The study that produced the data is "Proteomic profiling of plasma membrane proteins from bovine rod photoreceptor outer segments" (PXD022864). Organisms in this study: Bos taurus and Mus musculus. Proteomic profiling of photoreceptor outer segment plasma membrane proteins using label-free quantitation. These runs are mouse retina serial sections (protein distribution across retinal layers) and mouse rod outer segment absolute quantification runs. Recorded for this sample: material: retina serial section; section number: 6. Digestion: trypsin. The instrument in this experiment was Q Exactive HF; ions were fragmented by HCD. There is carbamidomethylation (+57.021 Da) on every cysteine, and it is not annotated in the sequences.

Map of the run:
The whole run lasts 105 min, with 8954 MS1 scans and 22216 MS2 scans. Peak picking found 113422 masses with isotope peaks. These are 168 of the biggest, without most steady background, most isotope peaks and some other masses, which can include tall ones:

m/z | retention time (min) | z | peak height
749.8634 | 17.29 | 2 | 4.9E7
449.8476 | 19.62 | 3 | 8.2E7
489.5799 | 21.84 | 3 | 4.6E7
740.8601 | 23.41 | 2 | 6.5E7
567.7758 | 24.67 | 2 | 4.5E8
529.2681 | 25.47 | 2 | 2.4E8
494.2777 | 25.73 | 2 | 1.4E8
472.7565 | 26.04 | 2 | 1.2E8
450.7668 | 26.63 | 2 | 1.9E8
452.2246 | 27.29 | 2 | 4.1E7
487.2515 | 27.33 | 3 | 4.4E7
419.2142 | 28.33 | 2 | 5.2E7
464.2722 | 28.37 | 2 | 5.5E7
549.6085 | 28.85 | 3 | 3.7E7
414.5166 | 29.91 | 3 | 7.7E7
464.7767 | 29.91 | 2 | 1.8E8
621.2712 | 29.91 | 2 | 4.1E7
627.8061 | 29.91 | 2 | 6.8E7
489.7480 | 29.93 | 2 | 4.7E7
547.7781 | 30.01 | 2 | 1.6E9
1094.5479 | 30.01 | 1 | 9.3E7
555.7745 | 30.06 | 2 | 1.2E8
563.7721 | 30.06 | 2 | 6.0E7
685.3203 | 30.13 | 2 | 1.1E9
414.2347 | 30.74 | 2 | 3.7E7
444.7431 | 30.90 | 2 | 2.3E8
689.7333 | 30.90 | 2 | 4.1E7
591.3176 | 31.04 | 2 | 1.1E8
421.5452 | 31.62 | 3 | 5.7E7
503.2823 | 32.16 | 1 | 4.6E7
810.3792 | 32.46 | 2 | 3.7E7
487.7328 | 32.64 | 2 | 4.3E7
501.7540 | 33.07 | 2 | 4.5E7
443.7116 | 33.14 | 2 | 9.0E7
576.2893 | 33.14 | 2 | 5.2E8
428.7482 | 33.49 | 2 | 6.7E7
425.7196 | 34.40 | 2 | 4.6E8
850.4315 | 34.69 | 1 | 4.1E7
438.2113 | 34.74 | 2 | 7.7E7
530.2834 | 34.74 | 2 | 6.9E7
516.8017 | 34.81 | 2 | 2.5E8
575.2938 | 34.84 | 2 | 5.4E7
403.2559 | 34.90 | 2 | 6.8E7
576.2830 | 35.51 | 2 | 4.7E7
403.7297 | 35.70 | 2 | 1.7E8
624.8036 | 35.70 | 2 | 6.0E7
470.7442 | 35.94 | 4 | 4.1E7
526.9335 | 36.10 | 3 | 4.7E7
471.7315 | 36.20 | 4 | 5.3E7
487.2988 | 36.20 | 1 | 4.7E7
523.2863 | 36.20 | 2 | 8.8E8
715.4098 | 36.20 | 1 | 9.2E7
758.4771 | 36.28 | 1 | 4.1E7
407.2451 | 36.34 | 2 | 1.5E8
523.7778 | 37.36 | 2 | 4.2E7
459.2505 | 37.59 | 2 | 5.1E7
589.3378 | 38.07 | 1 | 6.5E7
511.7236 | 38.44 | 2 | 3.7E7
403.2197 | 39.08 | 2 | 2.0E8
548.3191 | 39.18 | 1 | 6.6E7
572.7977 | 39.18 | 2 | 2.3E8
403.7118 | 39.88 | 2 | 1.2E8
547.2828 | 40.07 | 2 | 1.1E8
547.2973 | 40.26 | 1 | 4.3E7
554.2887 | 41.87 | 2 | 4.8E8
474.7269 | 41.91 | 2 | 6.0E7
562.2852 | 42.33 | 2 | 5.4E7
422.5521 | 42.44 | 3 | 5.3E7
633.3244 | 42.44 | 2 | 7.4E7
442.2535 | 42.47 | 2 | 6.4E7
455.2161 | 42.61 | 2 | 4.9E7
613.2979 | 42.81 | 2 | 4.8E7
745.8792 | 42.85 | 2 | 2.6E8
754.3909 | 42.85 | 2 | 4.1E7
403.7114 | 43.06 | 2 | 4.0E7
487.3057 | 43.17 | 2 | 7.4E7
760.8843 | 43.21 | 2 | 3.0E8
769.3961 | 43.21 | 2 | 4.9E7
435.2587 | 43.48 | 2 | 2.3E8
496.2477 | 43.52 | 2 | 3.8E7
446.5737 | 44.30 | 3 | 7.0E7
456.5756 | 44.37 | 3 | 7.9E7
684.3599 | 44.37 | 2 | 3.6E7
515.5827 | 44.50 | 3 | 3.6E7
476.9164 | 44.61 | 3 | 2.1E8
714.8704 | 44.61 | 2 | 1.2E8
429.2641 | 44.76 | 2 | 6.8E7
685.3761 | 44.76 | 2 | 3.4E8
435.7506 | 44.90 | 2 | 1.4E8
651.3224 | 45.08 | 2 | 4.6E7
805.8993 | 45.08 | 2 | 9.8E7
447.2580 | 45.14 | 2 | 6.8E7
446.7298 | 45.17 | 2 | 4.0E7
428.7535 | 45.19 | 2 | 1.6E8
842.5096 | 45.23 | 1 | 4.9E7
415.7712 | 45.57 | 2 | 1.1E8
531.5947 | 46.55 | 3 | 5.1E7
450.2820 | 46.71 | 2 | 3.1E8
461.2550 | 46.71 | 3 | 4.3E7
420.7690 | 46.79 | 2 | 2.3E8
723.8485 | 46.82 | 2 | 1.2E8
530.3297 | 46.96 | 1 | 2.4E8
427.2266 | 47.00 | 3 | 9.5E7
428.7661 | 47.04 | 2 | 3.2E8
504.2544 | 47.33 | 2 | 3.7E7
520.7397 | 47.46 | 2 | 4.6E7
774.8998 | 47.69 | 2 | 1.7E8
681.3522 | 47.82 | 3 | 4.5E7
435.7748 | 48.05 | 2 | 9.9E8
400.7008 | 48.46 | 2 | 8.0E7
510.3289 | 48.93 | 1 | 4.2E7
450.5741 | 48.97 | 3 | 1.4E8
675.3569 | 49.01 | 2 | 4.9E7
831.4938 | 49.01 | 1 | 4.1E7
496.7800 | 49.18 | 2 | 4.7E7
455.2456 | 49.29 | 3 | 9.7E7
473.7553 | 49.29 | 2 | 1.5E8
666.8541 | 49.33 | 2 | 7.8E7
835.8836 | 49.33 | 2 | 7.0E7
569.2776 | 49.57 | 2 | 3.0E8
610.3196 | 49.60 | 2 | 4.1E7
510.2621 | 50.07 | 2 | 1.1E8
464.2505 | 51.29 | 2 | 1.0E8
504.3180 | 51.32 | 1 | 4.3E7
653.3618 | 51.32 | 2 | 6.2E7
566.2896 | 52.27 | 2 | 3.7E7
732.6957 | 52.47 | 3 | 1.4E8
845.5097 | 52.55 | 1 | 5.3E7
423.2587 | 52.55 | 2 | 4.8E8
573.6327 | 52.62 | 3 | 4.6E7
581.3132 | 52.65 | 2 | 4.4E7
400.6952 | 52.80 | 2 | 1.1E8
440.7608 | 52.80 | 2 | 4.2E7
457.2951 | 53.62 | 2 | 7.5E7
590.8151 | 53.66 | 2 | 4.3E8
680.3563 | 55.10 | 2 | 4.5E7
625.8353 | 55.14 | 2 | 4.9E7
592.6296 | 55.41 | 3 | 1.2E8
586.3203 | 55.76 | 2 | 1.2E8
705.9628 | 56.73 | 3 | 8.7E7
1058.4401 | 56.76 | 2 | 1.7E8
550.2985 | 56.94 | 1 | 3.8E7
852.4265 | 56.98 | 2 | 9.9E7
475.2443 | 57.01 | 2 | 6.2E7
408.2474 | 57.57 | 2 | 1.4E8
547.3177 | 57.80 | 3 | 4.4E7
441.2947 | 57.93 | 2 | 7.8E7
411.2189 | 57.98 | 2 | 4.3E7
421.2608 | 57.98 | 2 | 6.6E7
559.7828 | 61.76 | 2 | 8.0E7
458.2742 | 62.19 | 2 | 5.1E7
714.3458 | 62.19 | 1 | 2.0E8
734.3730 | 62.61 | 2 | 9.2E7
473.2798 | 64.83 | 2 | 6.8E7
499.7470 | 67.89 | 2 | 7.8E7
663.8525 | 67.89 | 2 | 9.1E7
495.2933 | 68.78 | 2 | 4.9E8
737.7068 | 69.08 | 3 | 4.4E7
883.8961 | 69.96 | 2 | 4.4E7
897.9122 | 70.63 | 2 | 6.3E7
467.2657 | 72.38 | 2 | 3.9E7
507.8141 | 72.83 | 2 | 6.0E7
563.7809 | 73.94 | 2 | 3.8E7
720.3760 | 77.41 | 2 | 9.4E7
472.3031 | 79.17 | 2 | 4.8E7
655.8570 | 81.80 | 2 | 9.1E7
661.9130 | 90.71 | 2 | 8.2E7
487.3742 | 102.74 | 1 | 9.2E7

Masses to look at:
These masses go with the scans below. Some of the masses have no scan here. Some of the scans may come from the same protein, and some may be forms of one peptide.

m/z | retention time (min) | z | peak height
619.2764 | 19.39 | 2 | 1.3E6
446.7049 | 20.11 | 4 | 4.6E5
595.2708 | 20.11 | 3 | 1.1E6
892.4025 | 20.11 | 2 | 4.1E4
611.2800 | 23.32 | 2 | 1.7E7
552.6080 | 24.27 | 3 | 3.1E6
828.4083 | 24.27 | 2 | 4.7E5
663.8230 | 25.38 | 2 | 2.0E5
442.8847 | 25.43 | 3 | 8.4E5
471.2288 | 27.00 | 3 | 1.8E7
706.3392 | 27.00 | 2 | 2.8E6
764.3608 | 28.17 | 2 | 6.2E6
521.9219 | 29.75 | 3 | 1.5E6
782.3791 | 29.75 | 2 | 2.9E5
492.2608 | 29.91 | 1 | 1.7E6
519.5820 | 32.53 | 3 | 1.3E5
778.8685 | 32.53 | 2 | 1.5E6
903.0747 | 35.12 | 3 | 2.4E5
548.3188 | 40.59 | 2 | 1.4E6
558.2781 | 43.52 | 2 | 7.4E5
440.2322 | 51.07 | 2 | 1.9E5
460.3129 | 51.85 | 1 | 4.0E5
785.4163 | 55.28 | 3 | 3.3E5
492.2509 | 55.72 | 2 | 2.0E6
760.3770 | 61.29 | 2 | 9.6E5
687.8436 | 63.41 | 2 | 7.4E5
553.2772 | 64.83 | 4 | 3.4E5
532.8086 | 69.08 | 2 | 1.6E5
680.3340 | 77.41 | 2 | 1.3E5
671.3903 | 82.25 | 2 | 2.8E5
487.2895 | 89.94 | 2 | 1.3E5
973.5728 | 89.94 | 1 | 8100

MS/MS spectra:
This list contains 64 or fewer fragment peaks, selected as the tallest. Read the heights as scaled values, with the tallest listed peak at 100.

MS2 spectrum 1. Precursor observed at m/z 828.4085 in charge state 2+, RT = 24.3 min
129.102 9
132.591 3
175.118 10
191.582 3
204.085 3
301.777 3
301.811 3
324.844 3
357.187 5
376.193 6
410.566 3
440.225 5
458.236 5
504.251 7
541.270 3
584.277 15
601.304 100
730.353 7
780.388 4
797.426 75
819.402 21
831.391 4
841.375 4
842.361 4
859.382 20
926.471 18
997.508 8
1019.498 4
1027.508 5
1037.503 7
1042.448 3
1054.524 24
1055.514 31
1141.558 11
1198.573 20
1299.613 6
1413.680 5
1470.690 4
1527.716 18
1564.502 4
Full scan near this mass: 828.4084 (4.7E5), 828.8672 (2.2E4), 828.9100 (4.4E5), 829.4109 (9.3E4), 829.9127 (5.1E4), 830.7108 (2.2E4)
Proposed peptides:
#1 KGGGGTGSGAEPVPGASNR: almost certain, 99%
Peak annotations:
| m/z | ion |
|---|---|
| 601.304 | y6 |
| 797.426 | y8 |
| 1055.514 | b13 |
| 1054.524 | y11 |
| 819.402 | parent-18^2 |
| 1198.573 | y13 |
| 859.382 | b11 |
| 1527.716 | y18 |
| 926.471 | y9 |
| 584.277 | b8-18 |
| 1141.558 | y12 |
| 175.118 | y1 |
| 997.508 | y10 |
| 1037.503 | b13-18 |
| 730.353 | b10 |
| 504.251 | y5 |
| 376.193 | y3 |
| 1299.613 | y14 |
| 357.187 | b5 |
| 458.236 | b6 |
| 1413.680 | y16 |
| 440.225 | b6-18 |
| 1470.690 | y17 |
| 831.391 | a11 |
| 841.375 | b11-18 |
| 842.361 | b11-17 |
| 780.388 | y8-17 |

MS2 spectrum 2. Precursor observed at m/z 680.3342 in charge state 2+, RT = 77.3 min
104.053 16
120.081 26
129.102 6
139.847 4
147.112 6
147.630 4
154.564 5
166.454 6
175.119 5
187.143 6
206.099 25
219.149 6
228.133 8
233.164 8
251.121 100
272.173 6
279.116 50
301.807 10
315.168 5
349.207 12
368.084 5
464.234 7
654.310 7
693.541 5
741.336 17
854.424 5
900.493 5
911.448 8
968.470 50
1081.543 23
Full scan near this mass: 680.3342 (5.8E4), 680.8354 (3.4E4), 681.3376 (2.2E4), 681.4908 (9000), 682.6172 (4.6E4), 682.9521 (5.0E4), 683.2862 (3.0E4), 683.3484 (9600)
Proposed peptides:
#1 MFIGGLSW[Trp->Kynurenin]DTTK: highly likely, 90%
Peak annotations:
| m/z | ion |
|---|---|
| 251.121 | a2 |
| 968.470 | y9 |
| 279.116 | b2 |
| 120.081 | imm(F) |
| 1081.543 | y10 |
| 741.336 | y6 |
| 104.053 | imm(M) |
| 349.207 | y3 |
| 911.448 | y8 |
| 228.133 | int. IGG |
| 654.310 | y5 |
| 464.234 | y4 |
| 129.102 | y1-18 |
| 147.112 | y1 |
| 854.424 | y7 |
| 315.168 | int. GGLS |

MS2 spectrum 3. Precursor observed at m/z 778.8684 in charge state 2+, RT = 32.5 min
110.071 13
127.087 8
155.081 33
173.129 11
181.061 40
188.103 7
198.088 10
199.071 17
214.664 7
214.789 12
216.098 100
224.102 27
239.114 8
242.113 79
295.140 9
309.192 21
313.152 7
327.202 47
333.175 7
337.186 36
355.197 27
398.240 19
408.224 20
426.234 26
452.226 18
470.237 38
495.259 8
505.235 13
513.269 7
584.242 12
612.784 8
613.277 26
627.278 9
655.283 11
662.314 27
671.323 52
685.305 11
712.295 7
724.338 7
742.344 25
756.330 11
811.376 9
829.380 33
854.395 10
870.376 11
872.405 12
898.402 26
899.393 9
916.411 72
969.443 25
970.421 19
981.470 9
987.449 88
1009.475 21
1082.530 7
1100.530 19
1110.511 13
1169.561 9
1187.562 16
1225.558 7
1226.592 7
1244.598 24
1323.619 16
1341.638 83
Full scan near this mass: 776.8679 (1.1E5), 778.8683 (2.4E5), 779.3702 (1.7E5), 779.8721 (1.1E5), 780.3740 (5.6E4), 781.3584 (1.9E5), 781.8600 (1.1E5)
Proposed peptides:
#1 SQPGSIASSGSQHTNV: almost certain, 99%
Peak annotations:
| m/z | ion |
|---|---|
| 216.098 | b2 |
| 987.449 | y10 |
| 1341.638 | y14 |
| 242.113 | int. PGS |
| 916.411 | y9 |
| 671.323 | y14^2 |
| 470.237 | y4 |
| 829.380 | y8 |
| 155.081 | int. PG |
| 355.197 | int. PGSI |
| 662.314 | y14-18^2 |
| 224.102 | int. PGS-18 |
| 898.402 | y9-18 |
| 426.234 | int. PGSIA |
| 742.344 | y7 |
| 969.443 | y10-18 |
| 1244.598 | y13 |
| 1100.530 | y11 |
| 970.421 | y10-17 |
| 452.226 | y4-18 |
| 199.071 | b2-17 |
| 1187.562 | y12 |
| 1323.619 | y14-18 |
| 110.071 | imm(H) |
| 872.405 | b10 |
| 854.395 | b10-18 |
| 198.088 | b2-18 |
| 899.393 | y9-17 |
| 1169.561 | y12-18 |
| 811.376 | y8-18 |
| 295.140 | b3-18 |
| 239.114 | int. HT |
| 127.087 | int. PG-28 |
| 612.784 | b13^2 |
| 1226.592 | y13-18 |
| 313.152 | b3 |
| 513.269 | int. PGSIAS |
| 333.175 | y3 |
| 724.338 | y7-18 |
| 1082.530 | y11-18 |
| 188.103 | a2 |

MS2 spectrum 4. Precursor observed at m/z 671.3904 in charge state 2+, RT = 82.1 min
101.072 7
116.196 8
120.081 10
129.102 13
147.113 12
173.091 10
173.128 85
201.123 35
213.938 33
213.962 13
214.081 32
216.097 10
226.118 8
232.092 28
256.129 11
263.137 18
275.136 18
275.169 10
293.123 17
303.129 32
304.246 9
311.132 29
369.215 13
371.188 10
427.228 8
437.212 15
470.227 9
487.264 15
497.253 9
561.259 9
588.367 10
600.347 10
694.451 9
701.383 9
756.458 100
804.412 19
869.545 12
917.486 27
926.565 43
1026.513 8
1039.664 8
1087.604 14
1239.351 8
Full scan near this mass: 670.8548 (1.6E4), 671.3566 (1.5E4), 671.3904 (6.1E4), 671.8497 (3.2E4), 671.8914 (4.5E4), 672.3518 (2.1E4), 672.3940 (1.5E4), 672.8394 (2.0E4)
Proposed peptides:
#1 SSGALGLPASLLGAK: almost certain, 99%
Peak annotations:
| m/z | ion |
|---|---|
| 756.458 | y8 |
| 926.565 | y10 |
| 201.123 | y2-17 |
| 303.129 | b4 |
| 214.081 | b3-18 |
| 232.092 | b3 |
| 275.136 | a4 |
| 369.215 | int. LPAS |
| 129.102 | y1-18 |
| 147.113 | y1 |
| 869.545 | y9 |
| 256.129 | int. PAS |
| 275.169 | y3 |
| 588.367 | y6 |
| 216.097 | int. SGA |

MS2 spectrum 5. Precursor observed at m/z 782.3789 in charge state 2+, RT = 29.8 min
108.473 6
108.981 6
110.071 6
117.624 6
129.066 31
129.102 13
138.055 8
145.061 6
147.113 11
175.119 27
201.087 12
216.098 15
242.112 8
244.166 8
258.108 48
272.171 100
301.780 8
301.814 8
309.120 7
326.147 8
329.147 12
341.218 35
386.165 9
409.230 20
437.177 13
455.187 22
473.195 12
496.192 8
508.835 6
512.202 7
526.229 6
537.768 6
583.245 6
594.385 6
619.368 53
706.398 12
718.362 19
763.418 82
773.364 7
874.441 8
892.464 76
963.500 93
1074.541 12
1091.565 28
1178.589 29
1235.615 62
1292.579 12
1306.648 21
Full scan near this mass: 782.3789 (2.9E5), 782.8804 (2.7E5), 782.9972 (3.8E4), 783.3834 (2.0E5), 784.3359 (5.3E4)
Proposed peptides:
#1 GAEAGSQAEGSPLHPR: almost certain, 99%
Peak annotations:
| m/z | ion |
|---|---|
| 272.171 | y2 |
| 963.500 | y9 |
| 763.418 | y7 |
| 892.464 | y8 |
| 1235.615 | y12 |
| 619.368 | y5 |
| 258.108 | b3 |
| 129.066 | b2 |
| 1178.589 | y11 |
| 1091.565 | y10 |
| 175.119 | y1 |
| 455.187 | b6-18 |
| 1306.648 | y13 |
| 409.230 | y3 |
| 216.098 | int. SQ |
| 1074.541 | y10-17 |
| 201.087 | int. AE |
| 706.398 | y6 |
| 1292.579 | b14 |
| 473.195 | b6 |
| 329.147 | b4 |
| 386.165 | b5 |
| 242.112 | int. GSP |
| 583.245 | b7-18 |
| 145.061 | int. GS |
| 537.768 | y10-17^2 |
| 110.071 | imm(H) |

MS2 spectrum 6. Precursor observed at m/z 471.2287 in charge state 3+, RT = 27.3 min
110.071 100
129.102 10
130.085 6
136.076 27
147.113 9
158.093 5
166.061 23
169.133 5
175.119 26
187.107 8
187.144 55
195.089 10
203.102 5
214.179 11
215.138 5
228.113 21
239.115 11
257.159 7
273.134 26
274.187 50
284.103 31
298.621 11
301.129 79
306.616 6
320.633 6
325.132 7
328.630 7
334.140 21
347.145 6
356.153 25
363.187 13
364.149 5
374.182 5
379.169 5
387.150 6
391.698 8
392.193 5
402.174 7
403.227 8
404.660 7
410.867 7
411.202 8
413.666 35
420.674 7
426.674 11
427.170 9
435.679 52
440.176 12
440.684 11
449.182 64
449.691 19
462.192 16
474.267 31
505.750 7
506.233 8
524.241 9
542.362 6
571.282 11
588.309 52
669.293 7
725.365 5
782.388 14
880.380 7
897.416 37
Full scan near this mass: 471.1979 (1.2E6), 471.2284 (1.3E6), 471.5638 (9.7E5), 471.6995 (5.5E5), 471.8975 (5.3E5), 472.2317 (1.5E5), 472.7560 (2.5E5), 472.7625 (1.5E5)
Proposed peptides:
#1 YHTIN[Deamidated]GHNAEVR: almost certain, 99%
Peak annotations:
| m/z | ion |
|---|---|
| 110.071 | imm(H) |
| 301.129 | b2 |
| 187.144 | int. TI-28 |
| 588.309 | y5 |
| 274.187 | y2 |
| 897.416 | y8 |
| 474.267 | y4 |
| 136.076 | imm(Y) |
| 273.134 | a2 |
| 175.119 | y1 |
| 782.388 | y7 |
| 363.187 | y6^2 |
| 239.115 | int. HT |
| 571.282 | y5-17 |
| 195.089 | int. GH |
| 391.698 | y7^2 |
| 403.227 | y3 |
| 505.750 | y9^2 |
| 257.159 | y2-17 |
| 402.174 | b3 |
| 669.293 | b6-18 |
| 880.380 | y8-17 |
| 215.138 | int. TI |
| 374.182 | a3 |
| 725.365 | y6 |
| 158.093 | y1-17 |

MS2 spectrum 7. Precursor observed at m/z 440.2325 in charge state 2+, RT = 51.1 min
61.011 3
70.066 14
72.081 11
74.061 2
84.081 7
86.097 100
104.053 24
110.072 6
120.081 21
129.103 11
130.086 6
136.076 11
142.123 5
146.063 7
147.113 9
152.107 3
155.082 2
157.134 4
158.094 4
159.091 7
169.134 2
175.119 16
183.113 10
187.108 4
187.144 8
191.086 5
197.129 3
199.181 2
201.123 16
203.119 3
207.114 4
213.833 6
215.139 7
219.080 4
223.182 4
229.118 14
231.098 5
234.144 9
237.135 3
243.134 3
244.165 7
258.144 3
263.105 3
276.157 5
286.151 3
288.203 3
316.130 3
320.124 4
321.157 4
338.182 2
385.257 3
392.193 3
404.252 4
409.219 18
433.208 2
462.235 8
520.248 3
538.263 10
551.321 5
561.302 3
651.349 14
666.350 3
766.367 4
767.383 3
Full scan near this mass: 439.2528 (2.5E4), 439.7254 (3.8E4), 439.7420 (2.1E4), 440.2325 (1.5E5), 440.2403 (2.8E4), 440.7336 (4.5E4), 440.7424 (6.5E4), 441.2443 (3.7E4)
Proposed peptides:
#1 LDLEAYR: almost certain, 99%
Peak annotations:
| m/z | ion |
|---|---|
| 86.097 | imm(L/I) |
| 409.219 | y3 |
| 175.119 | y1 |
| 201.123 | a2 |
| 651.349 | y5 |
| 229.118 | b2 |
| 136.076 | imm(Y) |
| 538.263 | y4 |
| 215.139 | int. LE-28 |
| 321.157 | y2-17 |
| 766.367 | y6 |
| 158.094 | y1-17 |
| 243.134 | int. LE |
| 520.248 | y4-18 |
| 392.193 | y3-17 |
| 338.182 | y2 |

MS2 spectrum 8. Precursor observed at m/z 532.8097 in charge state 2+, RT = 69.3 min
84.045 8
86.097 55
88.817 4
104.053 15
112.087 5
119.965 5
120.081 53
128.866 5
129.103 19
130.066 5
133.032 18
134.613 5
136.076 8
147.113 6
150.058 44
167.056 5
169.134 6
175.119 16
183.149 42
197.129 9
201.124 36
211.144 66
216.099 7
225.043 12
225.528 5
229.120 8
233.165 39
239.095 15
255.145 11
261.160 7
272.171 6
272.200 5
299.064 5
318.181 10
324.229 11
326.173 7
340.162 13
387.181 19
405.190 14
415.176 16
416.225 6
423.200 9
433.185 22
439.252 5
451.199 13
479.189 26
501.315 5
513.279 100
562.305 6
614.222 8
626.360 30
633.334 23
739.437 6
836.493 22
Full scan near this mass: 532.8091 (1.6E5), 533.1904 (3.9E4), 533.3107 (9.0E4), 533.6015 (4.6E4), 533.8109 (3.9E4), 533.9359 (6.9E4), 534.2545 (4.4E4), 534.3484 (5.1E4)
Proposed peptides:
#1 DIPLLPGSPR: almost certain, 99%
Peak annotations:
| m/z | ion |
|---|---|
| 513.279 | y5 |
| 86.097 | imm(L/I) |
| 201.124 | a2 |
| 626.360 | y6 |
| 836.493 | y8 |
| 175.119 | y1 |
| 324.229 | int. IPL |
| 255.145 | y2-17 |
| 229.120 | b2 |
| 326.173 | b3 |
| 272.171 | y2 |
| 416.225 | y4 |
| 739.437 | y7 |
| 439.252 | b4 |
| 112.087 | imm(R-17) |

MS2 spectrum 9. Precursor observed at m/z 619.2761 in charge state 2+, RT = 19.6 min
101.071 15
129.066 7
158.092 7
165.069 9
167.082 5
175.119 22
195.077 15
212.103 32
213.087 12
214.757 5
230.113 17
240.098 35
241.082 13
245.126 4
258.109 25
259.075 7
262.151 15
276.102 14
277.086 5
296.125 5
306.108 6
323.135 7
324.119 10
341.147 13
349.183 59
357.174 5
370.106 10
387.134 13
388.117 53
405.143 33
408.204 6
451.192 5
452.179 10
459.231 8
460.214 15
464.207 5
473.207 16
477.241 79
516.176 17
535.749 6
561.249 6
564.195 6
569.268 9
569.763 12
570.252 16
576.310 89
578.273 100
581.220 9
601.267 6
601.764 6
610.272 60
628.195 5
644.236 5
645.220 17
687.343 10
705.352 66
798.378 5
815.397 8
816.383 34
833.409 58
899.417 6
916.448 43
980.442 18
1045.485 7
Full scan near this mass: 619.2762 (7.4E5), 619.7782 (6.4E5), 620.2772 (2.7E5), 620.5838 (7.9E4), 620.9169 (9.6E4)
Proposed peptides:
#1 QEM[Oxidation]QEVQSSR: almost certain, 99%
Peak annotations:
| m/z | ion |
|---|---|
| 576.310 | y5 |
| 477.241 | y4 |
| 705.352 | y6 |
| 610.272 | parent-18^2 |
| 349.183 | y3 |
| 833.409 | y7 |
| 388.117 | b3-17 |
| 916.448 | y8-64 |
| 240.098 | b2-18 |
| 816.383 | y7-17 |
| 405.143 | b3 |
| 258.109 | b2 |
| 175.119 | y1 |
| 980.442 | y8 |
| 230.113 | a2 |
| 516.176 | b4-17 |
| 645.220 | b5-17 |
| 460.214 | y4-17 |
| 262.151 | y2 |
| 101.071 | a1 |
| 276.102 | int. M[Oxidation]Q |
| 387.134 | b3-18 |
| 241.082 | b2-17 |
| 341.147 | b3-64 |
| 687.343 | y6-18 |
| 815.397 | y7-18 |
| 459.231 | y4-18 |
| 1045.485 | y9-64 |
| 158.092 | y1-17 |
| 259.075 | int. EM[Oxidation]-18 |
| 408.204 | y7-18^2 |
| 357.174 | int. QEV |
| 644.236 | b5-18 |
| 277.086 | int. EM[Oxidation] |
| 245.126 | y2-17 |

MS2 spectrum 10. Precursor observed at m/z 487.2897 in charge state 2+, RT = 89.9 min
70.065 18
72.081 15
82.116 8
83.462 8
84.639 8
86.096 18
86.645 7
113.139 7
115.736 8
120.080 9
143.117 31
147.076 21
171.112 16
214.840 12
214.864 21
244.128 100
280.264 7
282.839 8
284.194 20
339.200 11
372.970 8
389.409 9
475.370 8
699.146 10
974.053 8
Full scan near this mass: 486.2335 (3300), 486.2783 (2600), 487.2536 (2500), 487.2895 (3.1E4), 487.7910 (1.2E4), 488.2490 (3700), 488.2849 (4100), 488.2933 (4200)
Proposed peptides:
#1 AVLLFSVPQ: almost certain, 98%
Peak annotations:
| m/z | ion |
|---|---|
| 244.128 | y2 |
| 143.117 | a2 |
| 147.076 | y1 |
| 284.194 | b3 |
| 70.065 | imm(P) |
| 86.096 | imm(L/I) |
| 171.112 | b2 |
| 72.081 | imm(V) |
| 120.080 | imm(F) |

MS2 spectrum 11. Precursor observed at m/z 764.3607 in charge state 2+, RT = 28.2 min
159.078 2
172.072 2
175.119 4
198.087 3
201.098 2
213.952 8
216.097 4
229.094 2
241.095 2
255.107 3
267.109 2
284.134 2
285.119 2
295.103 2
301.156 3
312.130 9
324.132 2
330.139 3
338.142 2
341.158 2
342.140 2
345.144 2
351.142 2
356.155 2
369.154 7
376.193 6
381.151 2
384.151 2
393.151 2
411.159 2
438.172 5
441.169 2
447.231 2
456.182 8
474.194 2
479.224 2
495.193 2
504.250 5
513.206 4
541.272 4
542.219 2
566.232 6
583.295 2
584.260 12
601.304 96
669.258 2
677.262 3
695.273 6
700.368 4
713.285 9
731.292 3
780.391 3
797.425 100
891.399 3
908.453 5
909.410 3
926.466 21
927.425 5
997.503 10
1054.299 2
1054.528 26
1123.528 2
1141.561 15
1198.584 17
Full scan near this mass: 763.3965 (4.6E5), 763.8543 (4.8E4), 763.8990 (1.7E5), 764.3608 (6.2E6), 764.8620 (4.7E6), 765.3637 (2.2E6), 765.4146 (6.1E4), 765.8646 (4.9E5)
Relative to scan 1, this peptide measures about 128.10 Da lighter. Recurring here: scan 1's y5, y6, y8, y9, y10, y11, y12 and y13. Moved by the same mass: that scan's b5 to 229.094 (b4 here), b6 to 330.139 (b5 here), b11 to 731.292 (b10 here), b13 to 927.425 (b12 here).
Proposed peptides:
#1 GGGGTGSGAEPVPGASNR: almost certain, 99%
Peak annotations:
| m/z | ion |
|---|---|
| 797.425 | y8 |
| 601.304 | y6 |
| 1054.528 | y11 |
| 926.466 | y9 |
| 1198.584 | y13 |
| 1141.561 | y12 |
| 997.503 | y10 |
| 713.285 | b10-18 |
| 312.130 | b5-18 |
| 456.182 | b7-18 |
| 369.154 | b6-18 |
| 376.193 | y3 |
| 927.425 | b12 |
| 908.453 | y9-18 |
| 504.250 | y5 |
| 175.119 | y1 |
| 513.206 | b8-18 |
| 700.368 | y7 |
| 216.097 | int. GGT |
| 330.139 | b5 |
| 198.087 | int. GGT-18 |
| 731.292 | b10 |
| 909.410 | b12-18 |
| 780.391 | y8-17 |
| 229.094 | b4 |
| 583.295 | y6-18 |
| 447.231 | y4 |
| 474.194 | b7 |
| 172.072 | b3 |
| 201.098 | a4 |
| 159.078 | int. GT |

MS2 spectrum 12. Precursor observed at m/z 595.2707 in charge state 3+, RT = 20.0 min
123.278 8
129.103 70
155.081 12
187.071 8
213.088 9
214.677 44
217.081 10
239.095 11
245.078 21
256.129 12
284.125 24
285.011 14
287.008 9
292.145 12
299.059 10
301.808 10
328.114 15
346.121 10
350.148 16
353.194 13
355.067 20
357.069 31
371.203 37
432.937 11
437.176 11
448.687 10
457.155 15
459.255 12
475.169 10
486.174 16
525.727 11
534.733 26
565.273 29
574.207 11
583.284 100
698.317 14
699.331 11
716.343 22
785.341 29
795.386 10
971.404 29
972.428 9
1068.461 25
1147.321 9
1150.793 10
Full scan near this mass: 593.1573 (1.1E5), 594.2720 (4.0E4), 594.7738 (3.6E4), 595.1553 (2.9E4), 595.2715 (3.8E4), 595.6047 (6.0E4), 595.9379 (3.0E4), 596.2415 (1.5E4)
Proposed peptides:
#1 LKDETEPGESDPDHSK: highly likely, 90%
Peak annotations:
| m/z | ion |
|---|---|
| 583.284 | y5 |
| 129.103 | y1-18 |
| 371.203 | y3 |
| 971.404 | y9 |
| 785.341 | y7 |
| 565.273 | y5-18 |
| 534.733 | y10^2 |
| 1068.461 | y10 |
| 284.125 | int. EPG |
| 716.343 | b6 |
| 245.078 | int. DE |
| 350.148 | int. PDH |
| 328.114 | int. DPD |
| 353.194 | y3-18 |
| 155.081 | int. PG |
| 292.145 | y5^2 |
| 525.727 | y10-18^2 |
| 437.176 | int. PDHS |
| 795.386 | b7-18 |
| 217.081 | int. ES |
| 346.121 | int. DET |
| 475.169 | int. DETE |
| 448.687 | y8-18^2 |
| 213.088 | int. DP |
| 187.071 | int. GE |

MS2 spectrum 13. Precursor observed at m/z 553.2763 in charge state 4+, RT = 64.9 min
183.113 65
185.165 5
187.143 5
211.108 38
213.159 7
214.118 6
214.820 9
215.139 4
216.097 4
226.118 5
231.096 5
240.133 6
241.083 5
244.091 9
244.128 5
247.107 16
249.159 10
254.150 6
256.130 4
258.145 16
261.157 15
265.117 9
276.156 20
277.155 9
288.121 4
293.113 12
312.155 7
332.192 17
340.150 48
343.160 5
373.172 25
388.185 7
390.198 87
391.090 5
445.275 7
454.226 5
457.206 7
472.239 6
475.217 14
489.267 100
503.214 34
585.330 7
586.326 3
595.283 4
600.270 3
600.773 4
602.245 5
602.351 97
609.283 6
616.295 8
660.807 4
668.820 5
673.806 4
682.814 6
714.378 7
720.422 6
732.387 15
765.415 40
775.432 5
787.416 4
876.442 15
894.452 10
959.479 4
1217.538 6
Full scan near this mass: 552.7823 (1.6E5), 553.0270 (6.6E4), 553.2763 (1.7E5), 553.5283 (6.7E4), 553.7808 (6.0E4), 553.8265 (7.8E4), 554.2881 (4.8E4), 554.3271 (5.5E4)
Proposed peptides: unassigned

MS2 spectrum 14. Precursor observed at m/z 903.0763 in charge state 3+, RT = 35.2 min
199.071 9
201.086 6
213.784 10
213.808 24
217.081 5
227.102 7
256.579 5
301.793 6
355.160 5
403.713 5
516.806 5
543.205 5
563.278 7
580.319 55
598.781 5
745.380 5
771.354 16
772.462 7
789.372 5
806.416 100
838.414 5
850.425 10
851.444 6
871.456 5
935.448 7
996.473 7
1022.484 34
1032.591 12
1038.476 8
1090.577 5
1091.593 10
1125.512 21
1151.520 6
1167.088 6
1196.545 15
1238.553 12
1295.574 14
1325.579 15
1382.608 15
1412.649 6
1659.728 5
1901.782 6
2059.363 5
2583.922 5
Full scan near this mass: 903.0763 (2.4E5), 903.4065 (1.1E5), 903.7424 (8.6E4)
Proposed peptides:
#1 SAEPTREPGAEAESGSESEPEPGPGPR: highly likely, 90%
Peak annotations:
| m/z | ion |
|---|---|
| 806.416 | y8 |
| 580.319 | y6 |
| 1022.484 | y10 |
| 1125.512 | b11 |
| 771.354 | b7 |
| 1382.608 | y14 |
| 1325.579 | b13 |
| 1196.545 | b12 |
| 1295.574 | y13 |
| 1238.553 | y12 |
| 199.071 | int. ES-18 |
| 996.473 | b10 |
| 227.102 | int. EP |
| 935.448 | y9 |
| 201.086 | int. AE |
| 1151.520 | y11 |
| 1901.782 | b19 |
| 1412.649 | b14 |
| 403.713 | y8^2 |
| 355.160 | int. EPGA |
| 217.081 | int. ES |
| 789.372 | y8-17 |
| 598.781 | b12^2 |

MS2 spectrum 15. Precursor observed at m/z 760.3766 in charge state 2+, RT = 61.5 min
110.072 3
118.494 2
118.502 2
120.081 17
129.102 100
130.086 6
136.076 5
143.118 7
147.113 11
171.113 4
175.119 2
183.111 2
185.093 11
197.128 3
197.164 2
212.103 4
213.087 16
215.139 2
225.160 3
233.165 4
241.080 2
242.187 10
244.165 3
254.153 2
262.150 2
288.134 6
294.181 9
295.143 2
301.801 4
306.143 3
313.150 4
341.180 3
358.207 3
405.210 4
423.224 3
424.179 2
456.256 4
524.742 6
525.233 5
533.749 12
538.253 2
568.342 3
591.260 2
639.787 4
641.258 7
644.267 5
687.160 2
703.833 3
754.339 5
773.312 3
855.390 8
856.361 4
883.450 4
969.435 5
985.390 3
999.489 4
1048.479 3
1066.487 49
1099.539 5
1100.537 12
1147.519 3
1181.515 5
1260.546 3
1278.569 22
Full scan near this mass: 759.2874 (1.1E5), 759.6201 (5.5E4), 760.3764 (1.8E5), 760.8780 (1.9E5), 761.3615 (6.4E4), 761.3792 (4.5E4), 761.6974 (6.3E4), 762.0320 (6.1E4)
Proposed peptides: no confident match

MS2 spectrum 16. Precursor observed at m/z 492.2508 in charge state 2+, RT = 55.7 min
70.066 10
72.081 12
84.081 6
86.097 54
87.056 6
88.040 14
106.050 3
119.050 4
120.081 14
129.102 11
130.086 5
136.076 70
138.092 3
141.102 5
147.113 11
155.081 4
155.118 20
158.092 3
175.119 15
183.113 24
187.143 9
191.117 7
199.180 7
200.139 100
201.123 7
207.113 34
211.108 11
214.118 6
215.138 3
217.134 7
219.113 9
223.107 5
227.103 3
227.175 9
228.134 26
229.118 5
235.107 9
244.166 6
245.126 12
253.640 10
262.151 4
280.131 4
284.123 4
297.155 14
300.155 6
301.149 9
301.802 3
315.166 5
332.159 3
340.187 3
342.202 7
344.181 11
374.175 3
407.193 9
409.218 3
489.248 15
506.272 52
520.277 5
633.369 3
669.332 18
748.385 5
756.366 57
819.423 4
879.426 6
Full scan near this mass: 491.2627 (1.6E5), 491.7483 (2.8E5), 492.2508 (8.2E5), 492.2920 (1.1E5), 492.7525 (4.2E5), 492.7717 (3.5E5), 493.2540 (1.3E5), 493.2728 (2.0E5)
Proposed peptides:
#1 NLSYPFSR: almost certain, 99%
Peak annotations:
| m/z | ion |
|---|---|
| 200.139 | a2 |
| 136.076 | imm(Y) |
| 756.366 | y6 |
| 86.097 | imm(L/I) |
| 506.272 | y4 |
| 207.113 | int. FS-28 |
| 228.134 | b2 |
| 183.113 | int. LS-18 |
| 669.332 | y5 |
| 175.119 | y1 |
| 489.248 | y4-17 |
| 297.155 | b3-18 |
| 120.081 | imm(F) |
| 245.126 | y2-17 |
| 211.108 | b2-17 |
| 70.066 | imm(P) |
| 253.640 | y4^2 |
| 235.107 | int. FS |
| 201.123 | int. LS |
| 87.056 | a1 |
| 315.166 | b3 |
| 262.151 | y2 |
| 332.159 | int. PFS |
| 158.092 | y1-17 |
| 409.218 | y3 |

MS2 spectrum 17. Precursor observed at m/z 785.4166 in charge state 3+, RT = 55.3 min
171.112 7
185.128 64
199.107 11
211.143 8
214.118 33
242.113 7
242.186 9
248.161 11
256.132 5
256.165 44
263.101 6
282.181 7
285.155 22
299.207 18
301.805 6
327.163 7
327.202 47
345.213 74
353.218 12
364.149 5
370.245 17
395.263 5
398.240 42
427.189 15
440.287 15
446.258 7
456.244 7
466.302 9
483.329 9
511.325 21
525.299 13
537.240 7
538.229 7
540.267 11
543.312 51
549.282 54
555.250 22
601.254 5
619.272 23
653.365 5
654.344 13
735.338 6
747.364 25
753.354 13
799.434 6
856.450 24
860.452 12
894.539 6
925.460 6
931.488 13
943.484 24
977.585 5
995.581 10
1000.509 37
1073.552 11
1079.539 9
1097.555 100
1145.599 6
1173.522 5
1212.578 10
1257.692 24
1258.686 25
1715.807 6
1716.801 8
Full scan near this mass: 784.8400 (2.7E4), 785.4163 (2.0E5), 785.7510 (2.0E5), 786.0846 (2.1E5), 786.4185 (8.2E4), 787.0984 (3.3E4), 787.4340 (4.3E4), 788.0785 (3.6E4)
Proposed peptides:
#1 LAAAALKPSATFDPGSGQQPTPTK: almost certain, 99%
Peak annotations:
| m/z | ion |
|---|---|
| 1097.555 | y11 |
| 345.213 | y3 |
| 185.128 | b2 |
| 549.282 | y11^2 |
| 543.312 | y5 |
| 327.202 | b4 |
| 256.165 | b3 |
| 398.240 | b5 |
| 1000.509 | y10 |
| 214.118 | int. AAA |
| 1258.686 | b13 M+1 |
| 1257.692 | b13 |
| 943.484 | y9 |
| 856.450 | y8 |
| 619.272 | int. PSATFD |
| 555.250 | int. PGSGQQ |
| 285.155 | int. AAAA |
| 511.325 | b6 |
| 299.207 | a4 |
| 370.245 | a5 |
| 654.344 | y6-17 |
| 525.299 | y5-18 |
| 199.107 | int. PT |
| 248.161 | y2 |
| 1212.578 | y12 |
| 995.581 | b11 |
| 1079.539 | y11-18 |
| 242.186 | int. LK |
| 483.329 | a6 |
| 1716.801 | y17 M+1 |
| 242.113 | int. PGS |
| 327.163 | int. QPT |
| 446.258 | y4 |
| 171.112 | int. PT-28 |
| 799.434 | y7 |
| 263.101 | int. FD |
| 894.539 | b10 |
| 1715.807 | y17 |
| 653.365 | y6-18 |
| 977.585 | b11-18 |
| 364.149 | int. TFD |

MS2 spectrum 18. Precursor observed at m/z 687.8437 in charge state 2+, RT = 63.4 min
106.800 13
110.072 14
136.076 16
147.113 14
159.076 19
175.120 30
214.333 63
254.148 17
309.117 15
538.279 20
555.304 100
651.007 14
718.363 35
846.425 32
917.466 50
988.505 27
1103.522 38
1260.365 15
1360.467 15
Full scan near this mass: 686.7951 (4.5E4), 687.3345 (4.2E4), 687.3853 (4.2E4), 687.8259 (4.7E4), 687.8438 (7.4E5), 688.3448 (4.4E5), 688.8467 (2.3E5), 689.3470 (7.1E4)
Proposed peptides:
#1 ASLDAAQYPPWR: almost certain, 99%
Peak annotations:
| m/z | ion |
|---|---|
| 555.304 | y4 |
| 917.466 | y7 |
| 1103.522 | y9 |
| 718.363 | y5 |
| 846.425 | y6 |
| 175.120 | y1 |
| 988.505 | y8 |
| 538.279 | y4-17 |
| 159.076 | b2 |
| 254.148 | b3-18 |
| 136.076 | imm(Y) |

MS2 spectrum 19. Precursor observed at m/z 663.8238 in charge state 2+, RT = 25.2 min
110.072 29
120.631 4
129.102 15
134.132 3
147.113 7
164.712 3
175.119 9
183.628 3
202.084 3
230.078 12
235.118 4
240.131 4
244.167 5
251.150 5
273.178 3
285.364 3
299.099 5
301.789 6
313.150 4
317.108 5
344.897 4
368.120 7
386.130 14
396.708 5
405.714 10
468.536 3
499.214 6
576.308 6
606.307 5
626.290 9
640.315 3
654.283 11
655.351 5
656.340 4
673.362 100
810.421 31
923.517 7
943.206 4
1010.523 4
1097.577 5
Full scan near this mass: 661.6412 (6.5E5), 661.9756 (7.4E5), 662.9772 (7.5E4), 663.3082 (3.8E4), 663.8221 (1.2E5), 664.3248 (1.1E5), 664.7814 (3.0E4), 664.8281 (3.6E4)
Proposed peptides:
#1 DNSSLHPSQVSR: almost certain, 99%
Peak annotations:
| m/z | ion |
|---|---|
| 673.362 | y6 |
| 810.421 | y7 |
| 110.072 | imm(H) |
| 386.130 | b4-18 |
| 230.078 | b2 |
| 654.283 | b6 |
| 405.714 | y7^2 |
| 175.119 | y1 |
| 626.290 | a6 |
| 923.517 | y8 |
| 499.214 | b5-18 |
| 576.308 | y5 |
| 317.108 | b3 |
| 1097.577 | y10 |
| 396.708 | y7-18^2 |
| 251.150 | int. LH |
| 299.099 | b3-18 |
| 606.307 | y11^2 |
| 655.351 | y6-18 |
| 235.118 | int. HP |
| 313.150 | int. PSQ |
| 656.340 | y6-17 |
| 1010.523 | y9 |
| 202.084 | a2 |

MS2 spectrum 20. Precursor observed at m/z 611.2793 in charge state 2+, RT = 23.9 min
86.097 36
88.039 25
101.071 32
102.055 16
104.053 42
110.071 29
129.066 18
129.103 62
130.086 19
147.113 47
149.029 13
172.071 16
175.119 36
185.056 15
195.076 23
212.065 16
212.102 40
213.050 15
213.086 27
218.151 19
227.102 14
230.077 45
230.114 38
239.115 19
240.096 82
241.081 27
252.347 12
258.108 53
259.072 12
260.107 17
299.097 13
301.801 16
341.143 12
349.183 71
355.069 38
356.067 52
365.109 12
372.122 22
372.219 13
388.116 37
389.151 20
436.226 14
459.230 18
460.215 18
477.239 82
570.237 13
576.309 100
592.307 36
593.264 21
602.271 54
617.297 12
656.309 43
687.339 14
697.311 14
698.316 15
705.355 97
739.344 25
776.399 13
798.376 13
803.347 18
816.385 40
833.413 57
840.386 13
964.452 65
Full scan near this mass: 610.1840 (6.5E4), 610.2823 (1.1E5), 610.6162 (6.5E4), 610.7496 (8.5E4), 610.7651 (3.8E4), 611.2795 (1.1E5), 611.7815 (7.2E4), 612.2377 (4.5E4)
Compared with scan 9, the neutral mass is about 15.99 Da lighter. Recurring here: scan 9's b2, y1, y3, y4, y5, y6 and y7. Moved by the same mass: scan 9's b3 to 389.151, y8 to 964.452.
Proposed peptides:
#1 QEMQEVQSSR: almost certain, 99%
Peak annotations:
| m/z | ion |
|---|---|
| 576.309 | y5 |
| 705.355 | y6 |
| 477.239 | y4 |
| 240.096 | b2-18 |
| 349.183 | y3 |
| 964.452 | y8 |
| 833.413 | y7 |
| 602.271 | parent-18^2 |
| 258.108 | b2 |
| 104.053 | imm(M) |
| 816.385 | y7-17 |
| 230.114 | a2 |
| 175.119 | y1 |
| 101.071 | a1 |
| 241.081 | b2-17 |
| 372.122 | b3-17 |
| 389.151 | b3 |
| 459.230 | y4-18 |
| 460.215 | y4-17 |
| 260.107 | int. MQ |
| 102.055 | imm(E) |
| 687.339 | y6-18 |

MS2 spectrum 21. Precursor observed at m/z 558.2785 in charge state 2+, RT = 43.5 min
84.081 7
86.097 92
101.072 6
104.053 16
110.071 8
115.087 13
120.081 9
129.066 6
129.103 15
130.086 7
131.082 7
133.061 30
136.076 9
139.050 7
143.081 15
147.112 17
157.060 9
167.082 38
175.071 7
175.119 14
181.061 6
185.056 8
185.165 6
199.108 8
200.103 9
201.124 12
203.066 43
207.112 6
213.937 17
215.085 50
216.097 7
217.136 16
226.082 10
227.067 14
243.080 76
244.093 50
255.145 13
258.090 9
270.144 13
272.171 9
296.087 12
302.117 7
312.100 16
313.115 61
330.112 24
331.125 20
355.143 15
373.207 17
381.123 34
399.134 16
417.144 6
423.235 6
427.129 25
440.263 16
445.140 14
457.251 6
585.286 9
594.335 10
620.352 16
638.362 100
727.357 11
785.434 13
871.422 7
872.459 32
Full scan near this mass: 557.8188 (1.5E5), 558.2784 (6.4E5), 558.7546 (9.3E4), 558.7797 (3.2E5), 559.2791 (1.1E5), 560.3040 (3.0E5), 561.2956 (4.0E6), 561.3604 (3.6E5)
Proposed peptides:
#1 DQSFPTPAPR: almost certain, 99%
Peak annotations:
| m/z | ion |
|---|---|
| 638.362 | y6 |
| 313.115 | b3-18 |
| 244.093 | b2 |
| 872.459 | y8 |
| 331.125 | b3 |
| 440.263 | y4 |
| 620.352 | y6-18 |
| 175.119 | y1 |
| 227.067 | b2-17 |
| 785.434 | y7 |
| 270.144 | int. TPA |
| 255.145 | y2-17 |
| 226.082 | b2-18 |
| 272.171 | y2 |
| 120.081 | imm(F) |
| 216.097 | a2 |
| 423.235 | y4-17 |
| 101.072 | imm(Q) |

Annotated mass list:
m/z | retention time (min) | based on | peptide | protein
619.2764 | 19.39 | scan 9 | QEM[Oxidation]QEVQSSR | Hnrnpa2b1
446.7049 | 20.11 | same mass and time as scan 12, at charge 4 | LKDETEPGESDPDHSK | Ano2
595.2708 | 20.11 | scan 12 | LKDETEPGESDPDHSK | Ano2
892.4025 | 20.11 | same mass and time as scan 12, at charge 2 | LKDETEPGESDPDHSK | Ano2
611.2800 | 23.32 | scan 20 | QEMQEVQSSR | Hnrnpa2b1
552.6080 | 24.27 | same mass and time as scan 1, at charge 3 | KGGGGTGSGAEPVPGASNR | Unc119
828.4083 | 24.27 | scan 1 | KGGGGTGSGAEPVPGASNR | Unc119
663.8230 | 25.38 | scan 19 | DNSSLHPSQVSR | Ano2
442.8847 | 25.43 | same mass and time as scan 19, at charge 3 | DNSSLHPSQVSR | Ano2
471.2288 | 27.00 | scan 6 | YHTIN[Deamidated]GHNAEVR | Hnrnpa2b1
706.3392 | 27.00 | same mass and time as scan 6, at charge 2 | YHTIN[Deamidated]GHNAEVR | Hnrnpa2b1
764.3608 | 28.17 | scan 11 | GGGGTGSGAEPVPGASNR | Unc119
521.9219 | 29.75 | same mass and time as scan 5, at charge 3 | GAEAGSQAEGSPLHPR | Casz1
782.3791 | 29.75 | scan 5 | GAEAGSQAEGSPLHPR | Casz1
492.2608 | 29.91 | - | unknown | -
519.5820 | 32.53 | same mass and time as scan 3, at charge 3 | SQPGSIASSGSQHTNV | Ano2
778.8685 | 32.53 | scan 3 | SQPGSIASSGSQHTNV | Ano2
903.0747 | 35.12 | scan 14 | SAEPTREPGAEAESGSESEPEPGPGPR | Unc119
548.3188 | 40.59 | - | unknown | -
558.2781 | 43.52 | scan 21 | DQSFPTPAPR | Map6
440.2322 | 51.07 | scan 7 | LDLEAYR | Terf2ip
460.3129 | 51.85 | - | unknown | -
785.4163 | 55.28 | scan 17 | LAAAALKPSATFDPGSGQQPTPTK | Casz1
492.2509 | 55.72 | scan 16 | NLSYPFSR | Ano2
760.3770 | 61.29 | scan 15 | unknown | -
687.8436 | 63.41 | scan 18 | ASLDAAQYPPWR | Rom1
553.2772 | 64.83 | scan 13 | unknown | -
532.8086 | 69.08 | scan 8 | DIPLLPGSPR | Ano2
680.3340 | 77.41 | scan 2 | MFIGGLSW[Trp->Kynurenin]DTTK | Hnrnpd
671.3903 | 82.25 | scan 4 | SSGALGLPASLLGAK | Casz1
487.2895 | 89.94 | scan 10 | AVLLFSVPQ | Engase
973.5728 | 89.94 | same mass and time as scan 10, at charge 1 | AVLLFSVPQ | Engase

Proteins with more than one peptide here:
- Scans 1, 11 and 14: 3 peptides of Protein unc-119 homolog A (Unc119, Q9Z2R6). These scans cover residues 5-50 of its 240 residues.
- Scans 3, 8, 12, 16 and 19: 5 peptides of Anoctamin-2 (Ano2, Q8CFW1). These scans cover residues 8-17, 50-61, 250-257, 708-723 and 987-1002 of its 1002 residues.
- Scans 4, 5 and 17: 3 peptides of Zinc finger protein castor homolog 1 (Casz1, Q9CWL2). These scans cover residues 47-62, 698-712 and 881-904 of its 1761 residues.
- Scans 6, 9 and 20: 2 peptides of Heterogeneous nuclear ribonucleoproteins A2/B1 (Hnrnpa2b1, O88569). These scans cover residues 174-185 and 191-200 of its 353 residues.